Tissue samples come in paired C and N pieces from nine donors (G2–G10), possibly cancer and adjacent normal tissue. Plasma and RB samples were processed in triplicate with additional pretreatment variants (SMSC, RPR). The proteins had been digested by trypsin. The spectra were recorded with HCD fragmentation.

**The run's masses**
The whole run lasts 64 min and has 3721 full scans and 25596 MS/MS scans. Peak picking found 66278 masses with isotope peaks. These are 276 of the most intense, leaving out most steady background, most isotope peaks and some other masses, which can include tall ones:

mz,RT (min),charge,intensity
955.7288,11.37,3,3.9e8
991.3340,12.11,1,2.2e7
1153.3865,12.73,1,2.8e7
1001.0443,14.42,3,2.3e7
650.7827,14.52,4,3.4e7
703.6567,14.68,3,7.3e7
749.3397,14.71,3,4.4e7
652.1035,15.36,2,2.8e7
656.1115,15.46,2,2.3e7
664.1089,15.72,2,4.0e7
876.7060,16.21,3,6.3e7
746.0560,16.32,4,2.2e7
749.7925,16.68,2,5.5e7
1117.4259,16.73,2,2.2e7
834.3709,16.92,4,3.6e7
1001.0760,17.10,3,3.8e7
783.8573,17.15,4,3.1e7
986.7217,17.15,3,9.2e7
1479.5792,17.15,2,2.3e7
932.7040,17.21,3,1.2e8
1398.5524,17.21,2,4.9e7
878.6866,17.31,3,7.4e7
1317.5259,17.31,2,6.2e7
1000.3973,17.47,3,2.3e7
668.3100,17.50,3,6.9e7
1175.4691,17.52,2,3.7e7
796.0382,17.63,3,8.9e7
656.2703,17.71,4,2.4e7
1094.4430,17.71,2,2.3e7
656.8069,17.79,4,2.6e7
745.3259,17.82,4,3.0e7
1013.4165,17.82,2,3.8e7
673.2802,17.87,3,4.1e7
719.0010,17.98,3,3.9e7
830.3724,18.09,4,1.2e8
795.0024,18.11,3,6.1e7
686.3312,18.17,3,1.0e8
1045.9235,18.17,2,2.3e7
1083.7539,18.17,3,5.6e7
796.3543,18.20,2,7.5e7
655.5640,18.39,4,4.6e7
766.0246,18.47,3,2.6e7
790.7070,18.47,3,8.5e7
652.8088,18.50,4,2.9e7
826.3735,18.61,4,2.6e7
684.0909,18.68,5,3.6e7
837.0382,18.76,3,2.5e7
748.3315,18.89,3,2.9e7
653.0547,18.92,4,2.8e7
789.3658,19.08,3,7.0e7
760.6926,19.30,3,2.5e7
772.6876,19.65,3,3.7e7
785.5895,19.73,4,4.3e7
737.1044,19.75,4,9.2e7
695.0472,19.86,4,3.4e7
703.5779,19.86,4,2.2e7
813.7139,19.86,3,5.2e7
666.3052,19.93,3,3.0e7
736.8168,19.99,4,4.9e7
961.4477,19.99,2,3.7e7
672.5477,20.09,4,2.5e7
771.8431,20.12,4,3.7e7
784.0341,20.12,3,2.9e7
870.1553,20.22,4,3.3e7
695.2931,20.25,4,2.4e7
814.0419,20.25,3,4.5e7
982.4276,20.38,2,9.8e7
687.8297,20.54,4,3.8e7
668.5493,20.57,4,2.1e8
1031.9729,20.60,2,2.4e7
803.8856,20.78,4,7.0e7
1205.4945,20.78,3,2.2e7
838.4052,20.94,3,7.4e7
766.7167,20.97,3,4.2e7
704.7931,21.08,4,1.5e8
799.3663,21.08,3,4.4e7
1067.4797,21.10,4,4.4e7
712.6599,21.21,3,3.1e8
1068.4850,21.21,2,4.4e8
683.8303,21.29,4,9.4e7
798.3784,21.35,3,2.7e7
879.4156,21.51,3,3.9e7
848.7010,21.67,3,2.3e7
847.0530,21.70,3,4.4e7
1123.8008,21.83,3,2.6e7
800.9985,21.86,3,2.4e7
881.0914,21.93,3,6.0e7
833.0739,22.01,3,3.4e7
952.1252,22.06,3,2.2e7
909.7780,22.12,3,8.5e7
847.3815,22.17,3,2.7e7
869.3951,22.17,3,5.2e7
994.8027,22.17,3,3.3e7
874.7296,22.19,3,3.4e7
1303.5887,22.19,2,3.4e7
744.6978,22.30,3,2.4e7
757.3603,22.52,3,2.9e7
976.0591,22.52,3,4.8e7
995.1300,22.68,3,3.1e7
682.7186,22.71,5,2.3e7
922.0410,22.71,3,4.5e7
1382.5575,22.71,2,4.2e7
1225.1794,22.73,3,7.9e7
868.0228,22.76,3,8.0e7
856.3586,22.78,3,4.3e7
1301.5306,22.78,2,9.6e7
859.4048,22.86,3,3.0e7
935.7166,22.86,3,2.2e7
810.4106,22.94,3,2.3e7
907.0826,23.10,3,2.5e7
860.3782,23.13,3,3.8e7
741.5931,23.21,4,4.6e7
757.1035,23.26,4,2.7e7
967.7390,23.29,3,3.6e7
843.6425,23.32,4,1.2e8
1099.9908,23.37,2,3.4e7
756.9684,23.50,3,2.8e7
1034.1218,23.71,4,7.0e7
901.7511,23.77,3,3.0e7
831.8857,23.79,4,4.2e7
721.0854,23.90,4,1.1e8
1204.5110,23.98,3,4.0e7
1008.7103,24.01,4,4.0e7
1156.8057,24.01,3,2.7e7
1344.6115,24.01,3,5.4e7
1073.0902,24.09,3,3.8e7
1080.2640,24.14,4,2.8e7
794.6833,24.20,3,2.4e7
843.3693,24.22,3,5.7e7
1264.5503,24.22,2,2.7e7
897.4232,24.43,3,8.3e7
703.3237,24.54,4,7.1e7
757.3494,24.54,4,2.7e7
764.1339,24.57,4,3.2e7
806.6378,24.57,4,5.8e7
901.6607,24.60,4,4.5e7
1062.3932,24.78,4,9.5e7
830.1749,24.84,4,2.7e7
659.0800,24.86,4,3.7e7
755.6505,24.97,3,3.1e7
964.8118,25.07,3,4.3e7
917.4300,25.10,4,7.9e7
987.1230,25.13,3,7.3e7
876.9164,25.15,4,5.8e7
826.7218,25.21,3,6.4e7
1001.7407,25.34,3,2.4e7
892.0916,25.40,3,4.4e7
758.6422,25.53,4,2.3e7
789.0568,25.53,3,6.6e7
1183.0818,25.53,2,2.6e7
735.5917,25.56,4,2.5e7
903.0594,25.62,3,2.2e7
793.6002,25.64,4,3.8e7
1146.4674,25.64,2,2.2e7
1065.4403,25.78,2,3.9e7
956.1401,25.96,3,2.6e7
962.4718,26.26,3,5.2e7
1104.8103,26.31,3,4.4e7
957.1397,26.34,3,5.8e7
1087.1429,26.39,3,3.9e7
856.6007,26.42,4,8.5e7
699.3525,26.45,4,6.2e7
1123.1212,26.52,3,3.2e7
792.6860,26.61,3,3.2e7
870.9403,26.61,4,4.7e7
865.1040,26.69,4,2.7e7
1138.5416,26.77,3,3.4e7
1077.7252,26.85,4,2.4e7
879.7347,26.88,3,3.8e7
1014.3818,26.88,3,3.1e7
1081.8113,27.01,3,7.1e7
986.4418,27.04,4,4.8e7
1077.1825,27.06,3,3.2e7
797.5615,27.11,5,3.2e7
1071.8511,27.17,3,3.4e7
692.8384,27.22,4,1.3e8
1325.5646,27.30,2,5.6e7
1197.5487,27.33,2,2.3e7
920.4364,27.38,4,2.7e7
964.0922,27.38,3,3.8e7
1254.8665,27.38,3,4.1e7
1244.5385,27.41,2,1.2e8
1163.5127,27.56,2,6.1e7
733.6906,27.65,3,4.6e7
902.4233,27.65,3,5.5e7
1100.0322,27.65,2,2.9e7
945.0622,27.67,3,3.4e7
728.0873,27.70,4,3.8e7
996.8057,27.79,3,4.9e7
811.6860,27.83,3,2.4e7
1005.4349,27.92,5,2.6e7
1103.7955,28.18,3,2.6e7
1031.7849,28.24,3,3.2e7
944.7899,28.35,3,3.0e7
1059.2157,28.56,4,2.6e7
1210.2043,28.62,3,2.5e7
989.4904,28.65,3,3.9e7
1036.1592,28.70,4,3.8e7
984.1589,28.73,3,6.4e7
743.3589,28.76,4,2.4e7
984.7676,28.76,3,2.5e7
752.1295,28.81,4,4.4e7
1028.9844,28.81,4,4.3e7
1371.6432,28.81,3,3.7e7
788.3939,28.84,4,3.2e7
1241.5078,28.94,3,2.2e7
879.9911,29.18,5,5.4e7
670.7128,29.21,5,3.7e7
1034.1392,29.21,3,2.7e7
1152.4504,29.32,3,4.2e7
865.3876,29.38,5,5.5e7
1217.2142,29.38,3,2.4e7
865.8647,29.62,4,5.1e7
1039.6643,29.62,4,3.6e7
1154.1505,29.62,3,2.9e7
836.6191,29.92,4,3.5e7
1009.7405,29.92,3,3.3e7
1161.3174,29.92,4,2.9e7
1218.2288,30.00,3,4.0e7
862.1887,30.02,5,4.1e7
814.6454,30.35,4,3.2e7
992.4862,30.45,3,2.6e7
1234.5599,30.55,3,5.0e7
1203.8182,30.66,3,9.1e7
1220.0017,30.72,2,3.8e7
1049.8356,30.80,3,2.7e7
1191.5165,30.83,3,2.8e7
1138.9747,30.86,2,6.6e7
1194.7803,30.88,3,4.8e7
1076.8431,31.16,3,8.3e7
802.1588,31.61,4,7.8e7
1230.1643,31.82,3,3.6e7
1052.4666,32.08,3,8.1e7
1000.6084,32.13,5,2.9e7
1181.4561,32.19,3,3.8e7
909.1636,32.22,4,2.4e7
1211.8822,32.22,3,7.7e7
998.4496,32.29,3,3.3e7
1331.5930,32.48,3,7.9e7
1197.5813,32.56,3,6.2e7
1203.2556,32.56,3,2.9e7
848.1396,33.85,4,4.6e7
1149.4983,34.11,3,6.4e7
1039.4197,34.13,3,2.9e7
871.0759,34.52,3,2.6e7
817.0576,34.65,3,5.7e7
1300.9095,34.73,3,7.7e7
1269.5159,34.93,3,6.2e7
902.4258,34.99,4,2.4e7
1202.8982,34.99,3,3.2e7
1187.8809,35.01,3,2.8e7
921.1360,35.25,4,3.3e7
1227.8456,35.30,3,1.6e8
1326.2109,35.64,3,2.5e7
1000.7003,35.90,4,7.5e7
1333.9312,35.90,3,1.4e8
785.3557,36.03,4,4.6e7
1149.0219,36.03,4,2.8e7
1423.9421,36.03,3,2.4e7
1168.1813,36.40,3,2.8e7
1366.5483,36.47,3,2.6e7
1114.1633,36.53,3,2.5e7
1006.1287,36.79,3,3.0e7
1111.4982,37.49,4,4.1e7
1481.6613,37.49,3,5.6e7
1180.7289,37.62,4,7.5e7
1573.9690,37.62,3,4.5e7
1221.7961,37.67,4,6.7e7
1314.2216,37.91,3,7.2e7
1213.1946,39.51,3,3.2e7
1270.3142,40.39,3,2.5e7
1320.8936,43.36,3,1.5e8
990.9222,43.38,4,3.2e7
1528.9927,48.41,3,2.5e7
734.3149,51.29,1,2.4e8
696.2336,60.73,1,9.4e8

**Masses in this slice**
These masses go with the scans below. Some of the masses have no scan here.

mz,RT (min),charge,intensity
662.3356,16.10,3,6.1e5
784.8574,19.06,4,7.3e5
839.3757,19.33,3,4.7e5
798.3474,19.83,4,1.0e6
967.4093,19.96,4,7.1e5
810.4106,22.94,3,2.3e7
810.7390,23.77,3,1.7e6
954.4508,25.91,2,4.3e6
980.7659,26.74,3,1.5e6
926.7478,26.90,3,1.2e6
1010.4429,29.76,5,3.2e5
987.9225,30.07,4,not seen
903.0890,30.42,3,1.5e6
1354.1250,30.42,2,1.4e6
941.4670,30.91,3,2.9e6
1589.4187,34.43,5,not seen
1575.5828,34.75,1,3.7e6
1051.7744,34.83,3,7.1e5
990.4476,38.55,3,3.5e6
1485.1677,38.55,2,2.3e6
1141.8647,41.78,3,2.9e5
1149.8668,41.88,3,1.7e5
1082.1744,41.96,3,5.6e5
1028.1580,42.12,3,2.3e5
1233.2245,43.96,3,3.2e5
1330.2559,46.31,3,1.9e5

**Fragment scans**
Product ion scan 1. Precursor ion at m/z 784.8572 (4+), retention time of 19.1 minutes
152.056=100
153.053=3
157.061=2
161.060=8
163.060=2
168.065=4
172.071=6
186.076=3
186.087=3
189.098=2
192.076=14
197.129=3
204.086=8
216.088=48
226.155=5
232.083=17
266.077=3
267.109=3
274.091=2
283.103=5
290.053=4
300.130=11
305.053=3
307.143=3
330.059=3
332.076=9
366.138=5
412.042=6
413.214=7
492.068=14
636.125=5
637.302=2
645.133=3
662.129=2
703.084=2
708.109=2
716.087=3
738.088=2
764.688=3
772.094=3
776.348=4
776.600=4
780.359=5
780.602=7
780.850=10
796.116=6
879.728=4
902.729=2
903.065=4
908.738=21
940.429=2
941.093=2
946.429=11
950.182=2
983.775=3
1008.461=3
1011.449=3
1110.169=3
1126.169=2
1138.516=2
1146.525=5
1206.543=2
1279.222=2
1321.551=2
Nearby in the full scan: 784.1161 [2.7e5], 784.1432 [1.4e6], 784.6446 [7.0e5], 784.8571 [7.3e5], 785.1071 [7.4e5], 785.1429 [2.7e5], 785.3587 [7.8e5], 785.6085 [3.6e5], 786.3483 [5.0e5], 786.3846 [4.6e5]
Peaks accounted for:
172.07,b2
283.10,b3-NH3
300.13,b3
413.21,b4
637.30,y5
764.69,y19+++
780.36,precursor-H2O++++
780.60,precursor-NH3++++
780.85,precursor-NH3++++ isotope
879.73,y22+++
908.74,b24+++
946.43,y24+++
1138.52,y10
1146.53,y19++
Candidate sequences:
1. NGQISSEEPKQEEEREQGSDEISHHEK (0.90)

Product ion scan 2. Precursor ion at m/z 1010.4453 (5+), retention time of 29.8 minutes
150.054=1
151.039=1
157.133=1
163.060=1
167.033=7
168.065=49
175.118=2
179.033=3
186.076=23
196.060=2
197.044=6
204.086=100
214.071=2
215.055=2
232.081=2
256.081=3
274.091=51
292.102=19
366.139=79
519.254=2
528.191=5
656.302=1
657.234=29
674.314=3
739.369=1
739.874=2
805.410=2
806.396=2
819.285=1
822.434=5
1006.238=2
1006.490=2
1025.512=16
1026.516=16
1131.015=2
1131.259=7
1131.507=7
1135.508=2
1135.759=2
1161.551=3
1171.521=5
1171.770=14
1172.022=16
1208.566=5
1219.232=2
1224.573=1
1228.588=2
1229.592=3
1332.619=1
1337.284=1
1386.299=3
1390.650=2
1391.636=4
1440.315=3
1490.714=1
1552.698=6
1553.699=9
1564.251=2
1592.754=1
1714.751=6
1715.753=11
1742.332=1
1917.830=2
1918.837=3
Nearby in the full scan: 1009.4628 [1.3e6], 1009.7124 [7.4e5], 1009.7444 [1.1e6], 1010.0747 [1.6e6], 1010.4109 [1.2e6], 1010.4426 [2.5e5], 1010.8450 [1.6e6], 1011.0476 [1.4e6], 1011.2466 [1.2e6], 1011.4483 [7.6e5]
Peaks accounted for: no ion series assigned
Candidate sequences: unidentified

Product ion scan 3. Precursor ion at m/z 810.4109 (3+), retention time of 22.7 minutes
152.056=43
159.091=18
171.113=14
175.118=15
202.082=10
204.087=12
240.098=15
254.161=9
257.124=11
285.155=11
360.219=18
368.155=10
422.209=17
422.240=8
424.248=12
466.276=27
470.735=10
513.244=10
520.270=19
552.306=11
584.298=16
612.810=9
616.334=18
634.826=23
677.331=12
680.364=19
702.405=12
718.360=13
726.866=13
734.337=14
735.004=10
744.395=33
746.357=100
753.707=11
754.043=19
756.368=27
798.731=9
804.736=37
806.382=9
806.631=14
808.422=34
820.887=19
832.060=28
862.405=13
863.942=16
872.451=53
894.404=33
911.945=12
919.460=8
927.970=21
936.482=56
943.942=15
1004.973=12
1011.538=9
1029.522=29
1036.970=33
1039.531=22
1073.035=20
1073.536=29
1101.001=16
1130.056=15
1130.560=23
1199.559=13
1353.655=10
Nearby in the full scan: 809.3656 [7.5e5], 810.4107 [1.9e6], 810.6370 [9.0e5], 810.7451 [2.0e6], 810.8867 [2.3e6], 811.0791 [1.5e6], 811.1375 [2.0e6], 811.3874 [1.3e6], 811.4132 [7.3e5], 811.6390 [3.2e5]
Peaks accounted for:
159.09,W immonium
171.11,b2
175.12,y1
254.16,y2-H2O
285.16,b3
360.22,y6++
424.25,y7++
466.28,y4
513.24,internal QQQQ
552.31,y9++
616.33,y10++
680.36,y11++
702.41,y6-NH3
744.40,y12++
753.71,y18+++
754.04,y18+++ isotope
804.74,precursor-NH3+++
808.42,y13++
863.94,y14-NH3++
872.45,y14++
927.97,y15-NH3++
936.48,y15++
1029.52,y16++
1073.04,y17++
1073.54,y17++ isotope
1130.06,y18++
1130.56,y18++ isotope
Candidate sequences:
1. GLNSWQQQQQQQQQPRPPPR (0.99)

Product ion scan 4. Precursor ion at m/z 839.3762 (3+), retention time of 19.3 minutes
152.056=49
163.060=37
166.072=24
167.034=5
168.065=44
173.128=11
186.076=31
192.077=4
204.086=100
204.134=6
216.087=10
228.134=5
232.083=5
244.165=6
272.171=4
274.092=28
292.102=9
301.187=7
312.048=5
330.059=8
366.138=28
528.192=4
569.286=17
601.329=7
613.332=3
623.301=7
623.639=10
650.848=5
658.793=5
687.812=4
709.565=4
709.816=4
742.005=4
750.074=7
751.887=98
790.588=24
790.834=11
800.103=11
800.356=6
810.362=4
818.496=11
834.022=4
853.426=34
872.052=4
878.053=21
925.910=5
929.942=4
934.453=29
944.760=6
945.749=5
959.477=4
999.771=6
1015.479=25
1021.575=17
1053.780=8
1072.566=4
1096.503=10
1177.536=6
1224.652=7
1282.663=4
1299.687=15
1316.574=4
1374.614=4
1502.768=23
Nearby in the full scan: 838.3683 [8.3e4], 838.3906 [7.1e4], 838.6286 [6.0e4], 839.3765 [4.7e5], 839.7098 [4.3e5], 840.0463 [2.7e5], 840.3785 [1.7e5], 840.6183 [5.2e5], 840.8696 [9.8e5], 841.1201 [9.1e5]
Peaks accounted for:
168.07,ox HexNAc-2H2O
186.08,ox HexNAc-H2O
204.09,ox HexNAc
204.13,y2
228.13,b2
366.14,ox HexHexNAc
528.19,ox Hex2HexNAc
569.29,Y2+++
601.33,y6
623.30,Y3+++
623.64,Y3+++ isotope
751.89,Y1++
934.45,Y3++
959.48,y9
1015.48,Y4++
1072.57,y10
1096.50,Y5++
1299.69,Y0
1502.77,Y1
Candidate sequences:
1. LNITQEGPKDGK carrying about 1216 Da of N-glycan of unsettled composition (0.90)

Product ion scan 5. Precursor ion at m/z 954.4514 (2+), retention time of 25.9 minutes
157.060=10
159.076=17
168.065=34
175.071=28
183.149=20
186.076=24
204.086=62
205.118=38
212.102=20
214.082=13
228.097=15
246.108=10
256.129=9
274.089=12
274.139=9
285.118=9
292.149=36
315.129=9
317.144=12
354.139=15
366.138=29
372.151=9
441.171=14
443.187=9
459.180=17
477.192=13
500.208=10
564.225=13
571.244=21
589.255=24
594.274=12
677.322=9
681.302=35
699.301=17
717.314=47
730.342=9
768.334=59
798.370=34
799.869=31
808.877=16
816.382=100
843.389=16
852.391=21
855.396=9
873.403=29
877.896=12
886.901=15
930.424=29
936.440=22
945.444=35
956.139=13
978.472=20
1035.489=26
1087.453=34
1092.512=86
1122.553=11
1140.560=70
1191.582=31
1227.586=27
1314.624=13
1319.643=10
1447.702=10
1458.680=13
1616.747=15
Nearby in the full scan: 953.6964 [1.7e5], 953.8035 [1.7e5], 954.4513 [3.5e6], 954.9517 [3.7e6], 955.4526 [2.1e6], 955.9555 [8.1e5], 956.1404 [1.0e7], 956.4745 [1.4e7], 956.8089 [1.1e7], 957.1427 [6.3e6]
Peaks accounted for:
157.06,internal SS-H2O
159.08,b2
175.07,internal SS
205.12,y2
212.10,b3-H2O
228.10,internal SAS-H2O
246.11,internal SAS
274.14,y3-H2O
292.15,y3
317.14,b4
443.19,b6-H2O
500.21,b7-H2O
571.24,b8-H2O
589.26,b8
594.27,y7
681.30,y8
699.30,b9-H2O
717.31,b9
768.33,y9
798.37,b10-H2O
816.38,b10
855.40,b11-H2O
873.40,b11
930.42,b12
945.44,precursor-H2O++
978.47,y11
1035.49,y12
1092.51,y13
1122.55,b14-H2O
1140.56,b14
1191.58,y14
1227.59,b15
1314.62,b16
1319.64,y15
1447.70,y17
1458.68,b18
1616.75,b20
Candidate sequences:
1. ASASGSGAQVGGPISSGSSASSV (0.99)

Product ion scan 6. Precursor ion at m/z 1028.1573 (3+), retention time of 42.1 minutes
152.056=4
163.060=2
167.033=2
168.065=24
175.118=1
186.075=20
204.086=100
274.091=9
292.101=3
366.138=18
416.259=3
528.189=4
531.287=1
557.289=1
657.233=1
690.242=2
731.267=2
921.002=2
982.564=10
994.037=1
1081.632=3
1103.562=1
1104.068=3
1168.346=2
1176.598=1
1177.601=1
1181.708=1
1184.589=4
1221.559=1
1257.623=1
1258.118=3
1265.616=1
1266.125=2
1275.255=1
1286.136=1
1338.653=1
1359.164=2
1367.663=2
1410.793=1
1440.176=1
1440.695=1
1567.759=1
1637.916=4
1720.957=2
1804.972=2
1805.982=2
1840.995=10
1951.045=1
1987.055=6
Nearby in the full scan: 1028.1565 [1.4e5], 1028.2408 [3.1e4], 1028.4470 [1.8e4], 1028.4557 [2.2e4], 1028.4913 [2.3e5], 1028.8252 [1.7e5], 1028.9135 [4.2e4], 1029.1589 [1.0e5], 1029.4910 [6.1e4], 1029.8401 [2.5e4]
Peaks accounted for:
168.07,ox HexNAc-2H2O
175.12,y1
186.08,ox HexNAc-H2O
204.09,ox HexNAc
366.14,ox HexHexNAc
416.26,y3
528.19,ox Hex2HexNAc
531.29,y4
557.29,b5
921.00,Y1++
982.56,y8
994.04,Y1+Fuc++
1081.63,y9
1103.56,Y3++
1104.07,Y3++ isotope
1184.59,Y4++
1265.62,Y5++
1266.13,Y5++ isotope
1410.79,y12
1637.92,Y0
1841.00,Y1
1987.06,Y1+Fuc
Candidate sequences:
1. NLTEVVPQLLDQLR with an N-glycan of about 1445 Da, composition not settled (0.90)

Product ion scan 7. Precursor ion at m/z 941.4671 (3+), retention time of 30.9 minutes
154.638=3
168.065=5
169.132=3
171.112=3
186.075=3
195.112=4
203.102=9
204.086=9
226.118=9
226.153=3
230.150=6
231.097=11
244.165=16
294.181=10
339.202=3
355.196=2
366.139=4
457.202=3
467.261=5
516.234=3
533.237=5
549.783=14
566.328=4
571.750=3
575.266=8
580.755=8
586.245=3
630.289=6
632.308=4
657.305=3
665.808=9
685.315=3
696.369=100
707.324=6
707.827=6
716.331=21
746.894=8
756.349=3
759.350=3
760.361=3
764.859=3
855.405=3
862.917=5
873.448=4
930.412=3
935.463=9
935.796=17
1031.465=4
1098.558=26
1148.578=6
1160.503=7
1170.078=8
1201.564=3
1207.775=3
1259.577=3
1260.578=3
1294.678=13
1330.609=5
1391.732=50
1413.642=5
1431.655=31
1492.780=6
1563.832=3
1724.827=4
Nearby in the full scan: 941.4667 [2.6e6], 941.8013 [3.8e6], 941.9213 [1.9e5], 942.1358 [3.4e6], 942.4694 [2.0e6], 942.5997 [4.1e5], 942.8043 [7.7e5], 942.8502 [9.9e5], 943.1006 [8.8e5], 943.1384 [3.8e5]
Peaks accounted for:
171.11,internal VA
195.11,internal PP
203.10,a2
226.12,internal PQ
226.15,y2-H2O
230.15,internal TK
231.10,b2
244.17,y2
294.18,internal PPV
339.20,internal PQL
355.20,y3-H2O
457.20,internal PSSGQ
467.26,internal PQLQ
516.23,b10++
533.24,y4
549.78,y9++
566.33,internal PQLQV
571.75,b11-H2O++
575.27,b5
580.76,b11++
586.25,internal PSSGQE
630.29,b12++
632.31,y5
665.81,b13++
696.37,y12++
707.32,b14-H2O++
707.83,b14-H2O++ isotope
716.33,b14++
746.89,y13++
756.35,b15-NH3++
759.35,b7
760.36,y6
764.86,b15++
862.92,b17++
873.45,y7
935.46,precursor-H2O+++
935.80,precursor-NH3+++
1031.47,b10
1098.56,y9
1160.50,b11
1259.58,b12
1260.58,b12 isotope
1294.68,y11
1330.61,b13
1391.73,y12
1413.64,b14-H2O
1431.66,b14
1492.78,y13
1724.83,b17
Candidate sequences:
1. TETKDPSSGQEVATPPVPQLQVC[+57.0215]EPK (0.99)

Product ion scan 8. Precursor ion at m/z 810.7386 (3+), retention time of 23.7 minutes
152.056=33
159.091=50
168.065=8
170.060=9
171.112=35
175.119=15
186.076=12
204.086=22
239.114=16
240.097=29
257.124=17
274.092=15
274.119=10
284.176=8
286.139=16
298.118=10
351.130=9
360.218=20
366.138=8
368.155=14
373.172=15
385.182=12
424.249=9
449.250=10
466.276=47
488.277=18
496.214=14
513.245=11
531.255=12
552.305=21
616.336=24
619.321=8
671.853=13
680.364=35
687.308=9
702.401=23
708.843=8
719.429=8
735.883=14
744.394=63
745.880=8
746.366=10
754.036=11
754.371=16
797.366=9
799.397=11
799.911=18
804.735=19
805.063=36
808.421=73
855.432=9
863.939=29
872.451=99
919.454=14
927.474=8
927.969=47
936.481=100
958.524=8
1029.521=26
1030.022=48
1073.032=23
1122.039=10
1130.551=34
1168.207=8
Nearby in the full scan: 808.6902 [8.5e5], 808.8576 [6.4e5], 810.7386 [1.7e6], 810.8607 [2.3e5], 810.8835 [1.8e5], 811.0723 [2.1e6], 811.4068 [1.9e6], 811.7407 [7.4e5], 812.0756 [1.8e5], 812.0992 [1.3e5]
Relative to scan 3, the neutral mass is about 0.98 Da heavier. The peaks in common include that scan's y10++, y11++, y12++, y13++, y14++, y15++, y16++ and y17++. Shifted by that mass, divided by the ion's charge: scan 3's b3 to 286.14, y18++ to 1130.55, y18+++ to 754.04.
Peaks accounted for:
159.09,W immonium
171.11,b2
175.12,y1
257.12,internal QQ
274.12,internal SW
286.14,b3
360.22,y6++
373.17,b4
385.18,internal QQQ
424.25,y7++
449.25,y4-NH3
466.28,y4
488.28,y8++
552.31,y9++
616.34,y10++
671.85,y11-NH3++
680.36,y11++
687.31,b6
702.40,y6-NH3
719.43,y6
735.88,y12-NH3++
744.39,y12++
754.04,y18+++
754.37,y18+++ isotope
799.91,y13-NH3++
804.74,precursor-H2O+++
805.06,precursor-NH3+++
808.42,y13++
863.94,y14-NH3++
872.45,y14++
927.97,y15-NH3++
936.48,y15++
958.52,y8-NH3
1029.52,y16++
1030.02,y16++ isotope
1073.03,y17++
1122.04,y18-NH3++
1130.55,y18++
Candidate sequences:
1. GLN[+0.9840]SWQQQQQQQQQPRPPPR (0.99)

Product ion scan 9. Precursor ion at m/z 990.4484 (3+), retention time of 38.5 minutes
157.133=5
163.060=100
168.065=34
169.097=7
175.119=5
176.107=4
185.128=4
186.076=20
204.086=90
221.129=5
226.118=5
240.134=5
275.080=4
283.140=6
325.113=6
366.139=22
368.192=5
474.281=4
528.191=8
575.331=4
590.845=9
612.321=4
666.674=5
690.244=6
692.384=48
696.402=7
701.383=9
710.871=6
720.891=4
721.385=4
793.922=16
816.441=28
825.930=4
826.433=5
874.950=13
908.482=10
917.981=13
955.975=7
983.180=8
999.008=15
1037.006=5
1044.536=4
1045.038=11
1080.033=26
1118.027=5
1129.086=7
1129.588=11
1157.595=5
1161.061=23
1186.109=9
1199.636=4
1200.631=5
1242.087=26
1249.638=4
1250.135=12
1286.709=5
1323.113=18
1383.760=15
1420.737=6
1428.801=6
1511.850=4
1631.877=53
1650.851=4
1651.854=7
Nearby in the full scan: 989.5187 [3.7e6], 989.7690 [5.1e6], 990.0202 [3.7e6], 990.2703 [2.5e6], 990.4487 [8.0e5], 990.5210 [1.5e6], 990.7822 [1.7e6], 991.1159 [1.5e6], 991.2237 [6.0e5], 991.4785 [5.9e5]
Peaks accounted for:
168.07,ox HexNAc-2H2O
175.12,y1
186.08,ox HexNAc-H2O
204.09,ox HexNAc
221.13,a2
366.14,ox HexHexNAc
474.28,y3
528.19,ox Hex2HexNAc
575.33,y4
590.85,y10++
612.32,Y2+++
816.44,Y1++
917.98,Y2++
999.01,Y3++
1080.03,Y4++
1161.06,Y5++
1428.80,Y0
1631.88,Y1
Candidate sequences:
1. FTPPVVN[+1540.5285]VTWLR (0.90)

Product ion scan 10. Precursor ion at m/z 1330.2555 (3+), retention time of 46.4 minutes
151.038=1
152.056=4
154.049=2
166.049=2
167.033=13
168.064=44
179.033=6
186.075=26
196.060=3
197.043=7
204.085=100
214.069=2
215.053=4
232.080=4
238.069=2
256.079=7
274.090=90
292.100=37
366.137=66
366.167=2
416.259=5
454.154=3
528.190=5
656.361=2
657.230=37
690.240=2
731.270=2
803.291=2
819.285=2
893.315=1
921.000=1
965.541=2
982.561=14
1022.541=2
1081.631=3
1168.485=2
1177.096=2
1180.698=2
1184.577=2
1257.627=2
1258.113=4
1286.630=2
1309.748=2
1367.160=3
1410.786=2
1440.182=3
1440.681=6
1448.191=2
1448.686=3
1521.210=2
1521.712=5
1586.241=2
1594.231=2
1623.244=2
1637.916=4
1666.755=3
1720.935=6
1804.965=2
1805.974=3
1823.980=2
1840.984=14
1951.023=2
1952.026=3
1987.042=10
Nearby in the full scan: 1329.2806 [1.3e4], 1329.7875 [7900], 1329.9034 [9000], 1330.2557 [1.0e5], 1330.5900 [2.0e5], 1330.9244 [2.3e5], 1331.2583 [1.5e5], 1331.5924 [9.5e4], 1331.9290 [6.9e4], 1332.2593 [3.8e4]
Peaks accounted for:
168.06,ox HexNAc-2H2O
186.08,ox HexNAc-H2O
204.09,ox HexNAc
274.09,ox NeuAc-H2O
292.10,ox NeuAc
366.14,ox HexHexNAc
416.26,y3
528.19,ox Hex2HexNAc
656.36,b6
657.23,ox HexHexNAcNeuAc
921.00,Y1++
965.54,y8-NH3
982.56,y8
1022.54,Y2++
1081.63,y9
1180.70,y10
1309.75,y11
1410.79,y12
1637.92,Y0
1840.98,Y1
1987.04,Y1+Fuc
Candidate sequences:
1. N[+2350.8304]LTEVVPQLLDQLR (0.90)

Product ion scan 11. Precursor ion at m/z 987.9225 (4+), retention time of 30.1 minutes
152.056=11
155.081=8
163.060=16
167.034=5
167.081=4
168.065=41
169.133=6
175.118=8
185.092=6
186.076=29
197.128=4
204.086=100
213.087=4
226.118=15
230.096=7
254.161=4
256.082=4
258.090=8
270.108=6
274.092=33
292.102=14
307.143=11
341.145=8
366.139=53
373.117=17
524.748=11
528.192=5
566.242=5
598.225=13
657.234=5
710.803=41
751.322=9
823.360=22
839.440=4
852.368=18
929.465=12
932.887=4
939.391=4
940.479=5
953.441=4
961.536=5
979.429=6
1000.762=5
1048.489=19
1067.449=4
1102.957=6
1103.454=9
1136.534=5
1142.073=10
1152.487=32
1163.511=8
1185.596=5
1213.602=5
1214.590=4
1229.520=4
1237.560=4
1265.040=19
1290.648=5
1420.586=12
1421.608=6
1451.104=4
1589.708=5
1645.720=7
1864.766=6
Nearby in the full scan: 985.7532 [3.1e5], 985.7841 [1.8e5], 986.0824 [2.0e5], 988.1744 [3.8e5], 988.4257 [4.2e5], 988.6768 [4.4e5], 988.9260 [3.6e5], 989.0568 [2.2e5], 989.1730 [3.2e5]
Peaks accounted for:
226.12,internal PGA
254.16,b2
270.11,internal PDG
307.14,y2
341.15,internal PDGA
373.12,internal C[+57.0215]DP
524.75,y9++
566.24,y4
598.23,internal PGAPC[+57.0215]D
710.80,y12++
751.32,y6
823.36,y15++
839.44,b8
852.37,y7
932.89,b16++
940.48,b9
1048.49,y9
1067.45,b19++
1102.96,b20++
1103.45,b20++ isotope
1152.49,b21++
1163.51,y10
1185.60,a11
1213.60,b11
1229.52,b23++
1265.04,b24++
1420.59,y12
1451.10,b27++
1589.71,b14
1645.72,y15
1864.77,b16
Candidate sequences:
1. RPGASIQETC[+57.0215]ISC[+57.0215]EC[+57.0215]DPDGAVPGAPC[+57.0215]DPVTGQC[+57.0215]VC[+57.0215]K (0.90)

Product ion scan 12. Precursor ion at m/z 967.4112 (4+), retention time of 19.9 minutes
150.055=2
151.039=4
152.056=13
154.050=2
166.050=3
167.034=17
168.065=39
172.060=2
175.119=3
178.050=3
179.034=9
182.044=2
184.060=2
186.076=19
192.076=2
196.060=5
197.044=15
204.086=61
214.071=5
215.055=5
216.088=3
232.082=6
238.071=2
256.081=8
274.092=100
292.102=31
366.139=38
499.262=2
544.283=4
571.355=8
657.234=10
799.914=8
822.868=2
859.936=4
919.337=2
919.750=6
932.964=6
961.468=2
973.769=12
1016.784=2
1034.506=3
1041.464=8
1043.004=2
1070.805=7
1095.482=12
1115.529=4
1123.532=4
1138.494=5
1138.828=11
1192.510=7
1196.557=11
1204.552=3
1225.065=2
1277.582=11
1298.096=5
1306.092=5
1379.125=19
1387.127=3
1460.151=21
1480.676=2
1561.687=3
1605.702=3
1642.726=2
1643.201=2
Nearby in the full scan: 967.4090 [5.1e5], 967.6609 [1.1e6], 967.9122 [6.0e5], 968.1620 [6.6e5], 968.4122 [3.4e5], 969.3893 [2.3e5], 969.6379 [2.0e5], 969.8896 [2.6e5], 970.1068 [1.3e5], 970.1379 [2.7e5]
Peaks accounted for:
168.07,ox HexNAc-2H2O
175.12,y1
186.08,ox HexNAc-H2O
204.09,ox HexNAc
274.09,ox NeuAc-H2O
292.10,ox NeuAc
366.14,ox HexHexNAc
544.28,b5
571.36,y5
657.23,ox HexHexNAcNeuAc
859.94,Y1++
932.96,Y1+Fuc++
961.47,Y2++
1034.51,Y2+Fuc++
1123.53,Y4++
1204.55,Y5++
Candidate sequences:
1. RGSKDN[+2350.8304]ATDSVPLR (0.90)

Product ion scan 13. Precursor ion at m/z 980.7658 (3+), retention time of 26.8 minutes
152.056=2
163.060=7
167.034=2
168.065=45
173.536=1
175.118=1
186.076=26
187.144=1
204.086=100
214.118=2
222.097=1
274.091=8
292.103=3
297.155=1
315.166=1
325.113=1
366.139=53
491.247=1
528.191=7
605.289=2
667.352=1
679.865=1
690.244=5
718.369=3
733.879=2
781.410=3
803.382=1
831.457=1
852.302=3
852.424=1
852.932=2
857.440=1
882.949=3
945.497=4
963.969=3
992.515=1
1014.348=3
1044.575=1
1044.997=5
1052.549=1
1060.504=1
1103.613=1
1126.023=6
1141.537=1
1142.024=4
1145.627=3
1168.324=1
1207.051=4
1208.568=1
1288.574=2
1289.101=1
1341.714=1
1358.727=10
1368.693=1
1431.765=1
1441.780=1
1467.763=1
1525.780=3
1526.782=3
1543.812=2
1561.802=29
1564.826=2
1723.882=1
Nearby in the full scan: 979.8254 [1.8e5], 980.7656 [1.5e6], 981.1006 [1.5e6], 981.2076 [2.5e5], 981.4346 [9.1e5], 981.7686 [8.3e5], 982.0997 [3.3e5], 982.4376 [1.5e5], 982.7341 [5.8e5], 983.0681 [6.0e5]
Peaks accounted for:
168.07,ox HexNAc-2H2O
186.08,ox HexNAc-H2O
204.09,ox HexNAc
214.12,b2
297.16,b3-H2O
315.17,b3
366.14,ox HexHexNAc
491.25,y4
528.19,ox Hex2HexNAc
605.29,y5
679.87,Y0++
718.37,y6
781.41,Y1++
831.46,y7
882.95,Y2++
945.50,y8
963.97,Y3++
1044.58,y9
1045.00,Y4++
1126.02,Y5++
1145.63,y10
1358.73,Y0
1561.80,Y1
Candidate sequences:
1. NVTVNILNDQTK plus an N-glycan near 1582 Da; its composition is open (0.90)

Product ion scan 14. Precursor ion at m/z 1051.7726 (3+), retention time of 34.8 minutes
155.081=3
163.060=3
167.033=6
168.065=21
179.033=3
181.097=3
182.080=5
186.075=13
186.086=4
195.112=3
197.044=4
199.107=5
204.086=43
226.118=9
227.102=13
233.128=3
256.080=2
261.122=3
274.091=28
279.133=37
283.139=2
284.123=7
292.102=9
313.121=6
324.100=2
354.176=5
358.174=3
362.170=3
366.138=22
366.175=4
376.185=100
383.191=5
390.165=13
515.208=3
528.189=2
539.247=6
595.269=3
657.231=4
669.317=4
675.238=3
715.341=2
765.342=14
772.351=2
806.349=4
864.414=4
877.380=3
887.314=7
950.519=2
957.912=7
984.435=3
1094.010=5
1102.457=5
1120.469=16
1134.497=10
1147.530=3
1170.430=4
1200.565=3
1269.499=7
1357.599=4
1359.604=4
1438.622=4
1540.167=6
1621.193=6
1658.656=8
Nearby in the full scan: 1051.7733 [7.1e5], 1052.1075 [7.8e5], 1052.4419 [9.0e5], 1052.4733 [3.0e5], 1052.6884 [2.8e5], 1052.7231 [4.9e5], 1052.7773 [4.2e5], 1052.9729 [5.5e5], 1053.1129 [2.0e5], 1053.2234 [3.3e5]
Peaks accounted for:
182.08,y1
226.12,internal GAP
261.12,y2-H2O
279.13,y2
283.14,internal PQG
284.12,internal PGE
324.10,b2
358.17,y3-H2O
376.19,y3
383.19,internal PGEV
390.17,internal PEY
515.21,internal PSGTGD
539.25,y4
595.27,internal PDPGEV
765.34,y6
806.35,b7
864.41,y7
877.38,b8
1102.46,b11-H2O
1120.47,b11
1147.53,y10
1359.60,y12
Candidate sequences:
1. YC[+57.0215]PQGTVADGAPSGTGDC[+57.0215]PDPGEVPEYPPY (0.90)

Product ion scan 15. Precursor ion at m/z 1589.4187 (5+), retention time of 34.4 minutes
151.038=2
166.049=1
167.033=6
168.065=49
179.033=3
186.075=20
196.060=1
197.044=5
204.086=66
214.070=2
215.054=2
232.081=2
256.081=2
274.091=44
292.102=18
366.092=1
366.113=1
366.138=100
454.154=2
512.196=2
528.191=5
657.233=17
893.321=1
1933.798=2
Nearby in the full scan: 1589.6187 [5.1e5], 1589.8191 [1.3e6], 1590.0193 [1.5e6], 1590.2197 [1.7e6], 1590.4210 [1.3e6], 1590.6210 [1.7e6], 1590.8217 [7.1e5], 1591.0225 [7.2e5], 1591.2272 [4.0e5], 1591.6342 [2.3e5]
Peaks accounted for: no ion series assigned
Candidate sequences: no reliable match

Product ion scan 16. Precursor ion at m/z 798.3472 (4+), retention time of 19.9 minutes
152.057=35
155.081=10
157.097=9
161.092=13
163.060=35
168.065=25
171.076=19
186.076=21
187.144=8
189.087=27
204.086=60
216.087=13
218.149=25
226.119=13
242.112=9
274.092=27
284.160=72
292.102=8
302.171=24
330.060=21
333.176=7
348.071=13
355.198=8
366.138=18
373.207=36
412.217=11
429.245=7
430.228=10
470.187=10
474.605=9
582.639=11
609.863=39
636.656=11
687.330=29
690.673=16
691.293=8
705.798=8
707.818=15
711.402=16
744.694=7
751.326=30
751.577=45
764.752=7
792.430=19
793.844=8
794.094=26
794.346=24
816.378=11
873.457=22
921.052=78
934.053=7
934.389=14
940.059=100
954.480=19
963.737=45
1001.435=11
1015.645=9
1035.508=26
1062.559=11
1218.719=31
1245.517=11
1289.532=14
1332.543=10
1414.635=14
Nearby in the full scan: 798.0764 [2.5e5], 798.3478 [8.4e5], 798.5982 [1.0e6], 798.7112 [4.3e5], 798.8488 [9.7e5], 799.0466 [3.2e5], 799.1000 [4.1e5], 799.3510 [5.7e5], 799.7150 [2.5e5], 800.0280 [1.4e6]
Peaks accounted for:
155.08,internal GP
161.09,a2
171.08,b2-H2O
189.09,b2
218.15,y2
226.12,internal PQ
242.11,internal GPS
284.16,b3-H2O
302.17,b3
333.18,y3
355.20,b4-H2O
373.21,b4
412.22,b5-H2O
430.23,b5
470.19,internal DEPQ
687.33,y6
707.82,y12++
751.33,y27++++
751.58,y27++++ isotope
793.84,precursor-H2O++++
794.09,precursor-NH3++++
794.35,precursor-NH3++++ isotope
816.38,b9
921.05,y24+++
940.06,y25+++
963.74,y26+++
1001.44,y27+++
1245.52,y21++
1332.54,y23++
1414.64,y12
Candidate sequences:
1. STLAGPSSDDENEEESKPEKEDEPQEDAK (0.90)

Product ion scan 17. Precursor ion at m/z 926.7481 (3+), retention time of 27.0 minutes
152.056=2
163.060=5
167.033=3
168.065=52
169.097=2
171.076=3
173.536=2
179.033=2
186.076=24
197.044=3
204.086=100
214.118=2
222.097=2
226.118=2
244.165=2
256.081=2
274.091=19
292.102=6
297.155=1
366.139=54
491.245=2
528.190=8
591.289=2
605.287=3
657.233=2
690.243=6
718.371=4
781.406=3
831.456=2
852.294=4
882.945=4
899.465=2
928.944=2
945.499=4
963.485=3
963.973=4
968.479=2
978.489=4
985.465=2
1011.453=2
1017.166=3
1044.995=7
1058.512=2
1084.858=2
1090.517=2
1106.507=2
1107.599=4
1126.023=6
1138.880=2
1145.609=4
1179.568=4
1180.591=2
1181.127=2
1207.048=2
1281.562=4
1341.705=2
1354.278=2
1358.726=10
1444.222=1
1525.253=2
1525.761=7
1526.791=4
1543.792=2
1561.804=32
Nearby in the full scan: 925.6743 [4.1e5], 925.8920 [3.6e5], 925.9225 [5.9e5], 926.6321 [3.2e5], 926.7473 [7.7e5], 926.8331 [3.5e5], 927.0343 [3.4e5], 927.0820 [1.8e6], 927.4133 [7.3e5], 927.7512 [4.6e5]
Peaks accounted for:
168.07,ox HexNAc-2H2O
186.08,ox HexNAc-H2O
204.09,ox HexNAc
214.12,b2
297.16,b3-H2O
366.14,ox HexHexNAc
491.25,y4
528.19,ox Hex2HexNAc
605.29,y5
718.37,y6
781.41,Y1++
831.46,y7
882.95,Y2++
945.50,y8
963.97,Y3++
1045.00,Y4++
1126.02,Y5++
1145.61,y10
1358.73,Y0
1561.80,Y1
Candidate sequences:
1. NVTVNILNDQTK carrying about 1420 Da of N-glycan of unsettled composition (0.90)

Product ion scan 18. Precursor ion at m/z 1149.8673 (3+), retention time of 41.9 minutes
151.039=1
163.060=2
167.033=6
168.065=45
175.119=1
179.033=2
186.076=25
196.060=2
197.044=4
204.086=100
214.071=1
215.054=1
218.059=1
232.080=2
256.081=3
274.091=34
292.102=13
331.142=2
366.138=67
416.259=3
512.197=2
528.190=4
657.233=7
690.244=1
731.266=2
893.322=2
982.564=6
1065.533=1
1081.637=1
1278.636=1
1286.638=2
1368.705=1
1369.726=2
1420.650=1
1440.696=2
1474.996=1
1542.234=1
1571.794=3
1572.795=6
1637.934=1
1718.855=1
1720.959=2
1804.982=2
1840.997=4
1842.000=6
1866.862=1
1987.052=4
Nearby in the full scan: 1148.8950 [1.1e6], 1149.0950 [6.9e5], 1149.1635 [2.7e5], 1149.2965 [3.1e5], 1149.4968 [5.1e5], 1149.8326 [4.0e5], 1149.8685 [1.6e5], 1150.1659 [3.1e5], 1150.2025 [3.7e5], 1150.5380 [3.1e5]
Peaks accounted for:
168.07,ox HexNAc-2H2O
175.12,y1
186.08,ox HexNAc-H2O
204.09,ox HexNAc
366.14,ox HexHexNAc
416.26,y3
512.20,ox HexHexNAcFuc
528.19,ox Hex2HexNAc
982.56,y8
1081.64,y9
1637.93,Y0
1841.00,Y1
1842.00,Y1 isotope
1987.05,Y1+Fuc
Candidate sequences:
1. NLTEVVPQLLDQLR with an N-glycan of about 1810 Da, composition not settled (0.90)

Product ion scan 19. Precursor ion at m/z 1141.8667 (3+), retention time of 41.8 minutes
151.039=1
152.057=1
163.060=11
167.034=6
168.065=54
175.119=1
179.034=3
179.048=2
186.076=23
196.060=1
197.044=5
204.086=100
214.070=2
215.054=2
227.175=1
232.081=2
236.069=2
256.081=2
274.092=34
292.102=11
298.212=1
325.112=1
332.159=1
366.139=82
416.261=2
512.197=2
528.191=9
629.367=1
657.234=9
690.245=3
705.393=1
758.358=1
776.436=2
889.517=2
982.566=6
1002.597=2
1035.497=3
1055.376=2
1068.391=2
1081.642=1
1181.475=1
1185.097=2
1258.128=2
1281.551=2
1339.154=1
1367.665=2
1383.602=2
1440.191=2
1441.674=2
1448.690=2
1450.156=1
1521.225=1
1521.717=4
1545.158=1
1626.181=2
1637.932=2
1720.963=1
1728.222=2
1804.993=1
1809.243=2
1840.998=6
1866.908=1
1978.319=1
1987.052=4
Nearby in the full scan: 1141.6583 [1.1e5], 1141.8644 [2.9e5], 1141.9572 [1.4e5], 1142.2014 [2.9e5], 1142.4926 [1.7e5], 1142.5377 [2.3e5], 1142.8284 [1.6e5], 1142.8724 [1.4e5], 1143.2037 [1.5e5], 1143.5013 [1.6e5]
Peaks accounted for:
168.07,ox HexNAc-2H2O
175.12,y1
186.08,ox HexNAc-H2O
204.09,ox HexNAc
227.18,internal LL
366.14,ox HexHexNAc
416.26,y3
528.19,ox Hex2HexNAc
982.57,y8
1081.64,y9
1637.93,Y0
1841.00,Y1
Candidate sequences:
1. NLTEVVPQLLDQLR with an N-glycan of about 1785 Da, composition not settled, taking the precursor as the M+1 isotope peak (0.90)

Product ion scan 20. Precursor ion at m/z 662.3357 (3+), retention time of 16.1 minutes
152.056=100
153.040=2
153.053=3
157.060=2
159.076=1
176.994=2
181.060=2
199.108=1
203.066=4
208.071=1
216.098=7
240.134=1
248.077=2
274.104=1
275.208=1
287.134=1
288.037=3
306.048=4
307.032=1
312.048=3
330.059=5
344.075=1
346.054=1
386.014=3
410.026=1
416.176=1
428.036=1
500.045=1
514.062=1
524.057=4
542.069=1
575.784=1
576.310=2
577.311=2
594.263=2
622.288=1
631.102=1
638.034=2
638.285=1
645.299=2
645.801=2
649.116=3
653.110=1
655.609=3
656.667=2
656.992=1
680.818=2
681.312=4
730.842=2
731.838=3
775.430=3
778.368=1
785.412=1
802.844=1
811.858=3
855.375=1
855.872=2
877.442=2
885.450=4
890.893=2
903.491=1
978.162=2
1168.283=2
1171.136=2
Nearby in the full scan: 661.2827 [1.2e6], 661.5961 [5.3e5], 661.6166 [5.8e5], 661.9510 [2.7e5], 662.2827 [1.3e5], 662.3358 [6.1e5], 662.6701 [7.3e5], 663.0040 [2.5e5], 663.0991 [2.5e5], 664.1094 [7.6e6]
Peaks accounted for:
216.10,b2
275.21,y2
287.13,b3
416.18,b4
656.67,precursor-NH3+++
775.43,y7
785.41,y14++
885.45,y16++
903.49,y8
Candidate sequences:
1. SQAEKPEPTNQGQDSLKK (0.80)

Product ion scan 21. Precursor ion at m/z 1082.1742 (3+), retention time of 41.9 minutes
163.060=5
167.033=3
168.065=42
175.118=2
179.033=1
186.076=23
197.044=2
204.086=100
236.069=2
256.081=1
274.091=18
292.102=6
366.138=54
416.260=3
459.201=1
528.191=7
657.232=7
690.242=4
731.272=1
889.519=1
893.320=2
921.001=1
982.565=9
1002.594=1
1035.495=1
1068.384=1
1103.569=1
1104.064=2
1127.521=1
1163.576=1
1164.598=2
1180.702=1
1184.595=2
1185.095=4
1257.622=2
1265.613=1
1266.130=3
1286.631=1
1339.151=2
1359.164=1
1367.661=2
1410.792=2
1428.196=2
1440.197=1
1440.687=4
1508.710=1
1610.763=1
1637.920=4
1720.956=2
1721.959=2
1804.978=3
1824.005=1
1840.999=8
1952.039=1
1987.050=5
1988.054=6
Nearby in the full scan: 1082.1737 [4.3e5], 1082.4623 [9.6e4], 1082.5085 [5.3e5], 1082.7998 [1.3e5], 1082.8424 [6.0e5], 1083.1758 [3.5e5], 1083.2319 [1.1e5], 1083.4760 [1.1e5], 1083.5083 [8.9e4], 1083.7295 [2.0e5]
Peaks accounted for:
168.07,ox HexNAc-2H2O
175.12,y1
186.08,ox HexNAc-H2O
204.09,ox HexNAc
366.14,ox HexHexNAc
416.26,y3
528.19,ox Hex2HexNAc
921.00,Y1++
982.57,y8
1103.57,Y3++
1104.06,Y3++ isotope
1180.70,y10
1184.60,Y4++
1185.10,Y4++ isotope
1265.61,Y5++
1410.79,y12
1637.92,Y0
1841.00,Y1
1987.05,Y1+Fuc
1988.05,Y1+Fuc isotope
Candidate sequences:
1. NLTEVVPQLLDQLR carrying about 1607 Da of N-glycan of unsettled composition (0.90)

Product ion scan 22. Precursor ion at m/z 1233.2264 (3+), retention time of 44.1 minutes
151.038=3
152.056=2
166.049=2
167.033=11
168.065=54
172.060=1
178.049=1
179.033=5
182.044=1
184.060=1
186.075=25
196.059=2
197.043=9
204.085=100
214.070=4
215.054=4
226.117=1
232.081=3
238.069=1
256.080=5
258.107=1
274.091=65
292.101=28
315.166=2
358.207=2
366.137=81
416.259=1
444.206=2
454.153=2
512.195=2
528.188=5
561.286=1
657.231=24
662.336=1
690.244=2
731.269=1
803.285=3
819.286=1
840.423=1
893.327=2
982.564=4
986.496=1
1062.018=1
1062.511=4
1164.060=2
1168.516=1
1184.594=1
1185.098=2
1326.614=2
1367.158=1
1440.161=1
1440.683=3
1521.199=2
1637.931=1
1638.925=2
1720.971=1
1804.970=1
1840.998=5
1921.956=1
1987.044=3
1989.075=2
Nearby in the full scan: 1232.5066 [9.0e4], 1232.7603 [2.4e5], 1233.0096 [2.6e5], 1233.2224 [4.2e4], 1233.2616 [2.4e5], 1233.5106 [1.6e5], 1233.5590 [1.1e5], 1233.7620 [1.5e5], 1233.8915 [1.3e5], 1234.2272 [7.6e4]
Peaks accounted for: no ion series assigned
Candidate sequences: unidentified

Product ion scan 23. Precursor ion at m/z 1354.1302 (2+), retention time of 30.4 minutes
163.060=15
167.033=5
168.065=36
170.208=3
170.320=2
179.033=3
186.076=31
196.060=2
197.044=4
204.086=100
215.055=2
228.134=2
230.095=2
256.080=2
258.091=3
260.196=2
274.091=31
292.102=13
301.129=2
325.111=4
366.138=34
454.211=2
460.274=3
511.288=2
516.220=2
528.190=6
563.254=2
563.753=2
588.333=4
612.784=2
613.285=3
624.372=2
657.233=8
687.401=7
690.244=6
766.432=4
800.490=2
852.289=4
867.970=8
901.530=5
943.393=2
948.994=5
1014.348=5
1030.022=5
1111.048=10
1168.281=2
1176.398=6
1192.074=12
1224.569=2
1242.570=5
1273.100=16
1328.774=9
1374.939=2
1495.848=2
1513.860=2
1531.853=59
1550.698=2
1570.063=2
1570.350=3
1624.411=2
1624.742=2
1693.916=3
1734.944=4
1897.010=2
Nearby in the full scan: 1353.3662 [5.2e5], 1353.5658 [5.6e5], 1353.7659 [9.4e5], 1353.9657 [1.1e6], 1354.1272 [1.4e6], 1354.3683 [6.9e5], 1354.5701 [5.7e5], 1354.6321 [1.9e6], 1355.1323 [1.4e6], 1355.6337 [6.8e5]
Peaks accounted for:
168.07,ox HexNAc-2H2O
186.08,ox HexNAc-H2O
204.09,ox HexNAc
228.13,internal NL
260.20,y2
366.14,ox HexHexNAc
460.27,y4
511.29,b5-H2O
528.19,ox Hex2HexNAc
588.33,y5
624.37,b6-H2O
687.40,y6
766.43,Y1++
800.49,y7
867.97,Y2++
901.53,y8
948.99,Y3++
1030.02,Y4++
1111.05,Y5++
1328.77,Y0
1531.85,Y1
1734.94,Y2
Candidate sequences:
1. ISNLTIVQAEIK with an N-glycan of about 1378 Da, composition not settled (0.90)

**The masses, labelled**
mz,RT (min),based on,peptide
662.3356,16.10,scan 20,SQAEKPEPTNQGQDSLKK (uncertain)
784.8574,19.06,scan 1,NGQISSEEPKQEEEREQGSDEISHHEK
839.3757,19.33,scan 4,"LNITQEGPKDGK with an N-glycan of about 1216 Da, composition not settled"
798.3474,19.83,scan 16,STLAGPSSDDENEEESKPEKEDEPQEDAK
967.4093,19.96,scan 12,RGSKDN[+2350.8304]ATDSVPLR
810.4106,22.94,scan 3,GLNSWQQQQQQQQQPRPPPR
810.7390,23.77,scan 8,GLN[+0.9840]SWQQQQQQQQQPRPPPR
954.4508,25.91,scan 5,ASASGSGAQVGGPISSGSSASSV
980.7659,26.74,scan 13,NVTVNILNDQTK plus an N-glycan near 1582 Da; its composition is open
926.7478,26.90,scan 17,NVTVNILNDQTK plus an N-glycan near 1420 Da; its composition is open
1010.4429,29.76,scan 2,unknown
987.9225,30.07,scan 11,RPGASIQETC[+57.0215]ISC[+57.0215]EC[+57.0215]DPDGAVPGAPC[+57.0215]DPVTGQC[+57.0215]VC[+57.0215]K
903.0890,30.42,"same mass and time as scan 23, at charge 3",ISNLTIVQAEIK carrying about 1378 Da of N-glycan of unsettled composition
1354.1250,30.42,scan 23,ISNLTIVQAEIK plus an N-glycan near 1378 Da; its composition is open
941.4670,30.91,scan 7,TETKDPSSGQEVATPPVPQLQVC[+57.0215]EPK
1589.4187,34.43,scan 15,unknown
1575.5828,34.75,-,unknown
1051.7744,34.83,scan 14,YC[+57.0215]PQGTVADGAPSGTGDC[+57.0215]PDPGEVPEYPPY
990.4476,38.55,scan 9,FTPPVVN[+1540.5285]VTWLR
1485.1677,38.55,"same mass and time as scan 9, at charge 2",FTPPVVN[+1540.5285]VTWLR
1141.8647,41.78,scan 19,"NLTEVVPQLLDQLR carrying about 1785 Da of N-glycan of unsettled composition, taking the precursor as the M+1 isotope peak"
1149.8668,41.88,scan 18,"NLTEVVPQLLDQLR with an N-glycan of about 1810 Da, composition not settled"
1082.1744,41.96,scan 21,NLTEVVPQLLDQLR plus an N-glycan near 1607 Da; its composition is open
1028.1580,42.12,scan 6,"NLTEVVPQLLDQLR with an N-glycan of about 1445 Da, composition not settled"
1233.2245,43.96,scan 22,unknown
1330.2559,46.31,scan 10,N[+2350.8304]LTEVVPQLLDQLR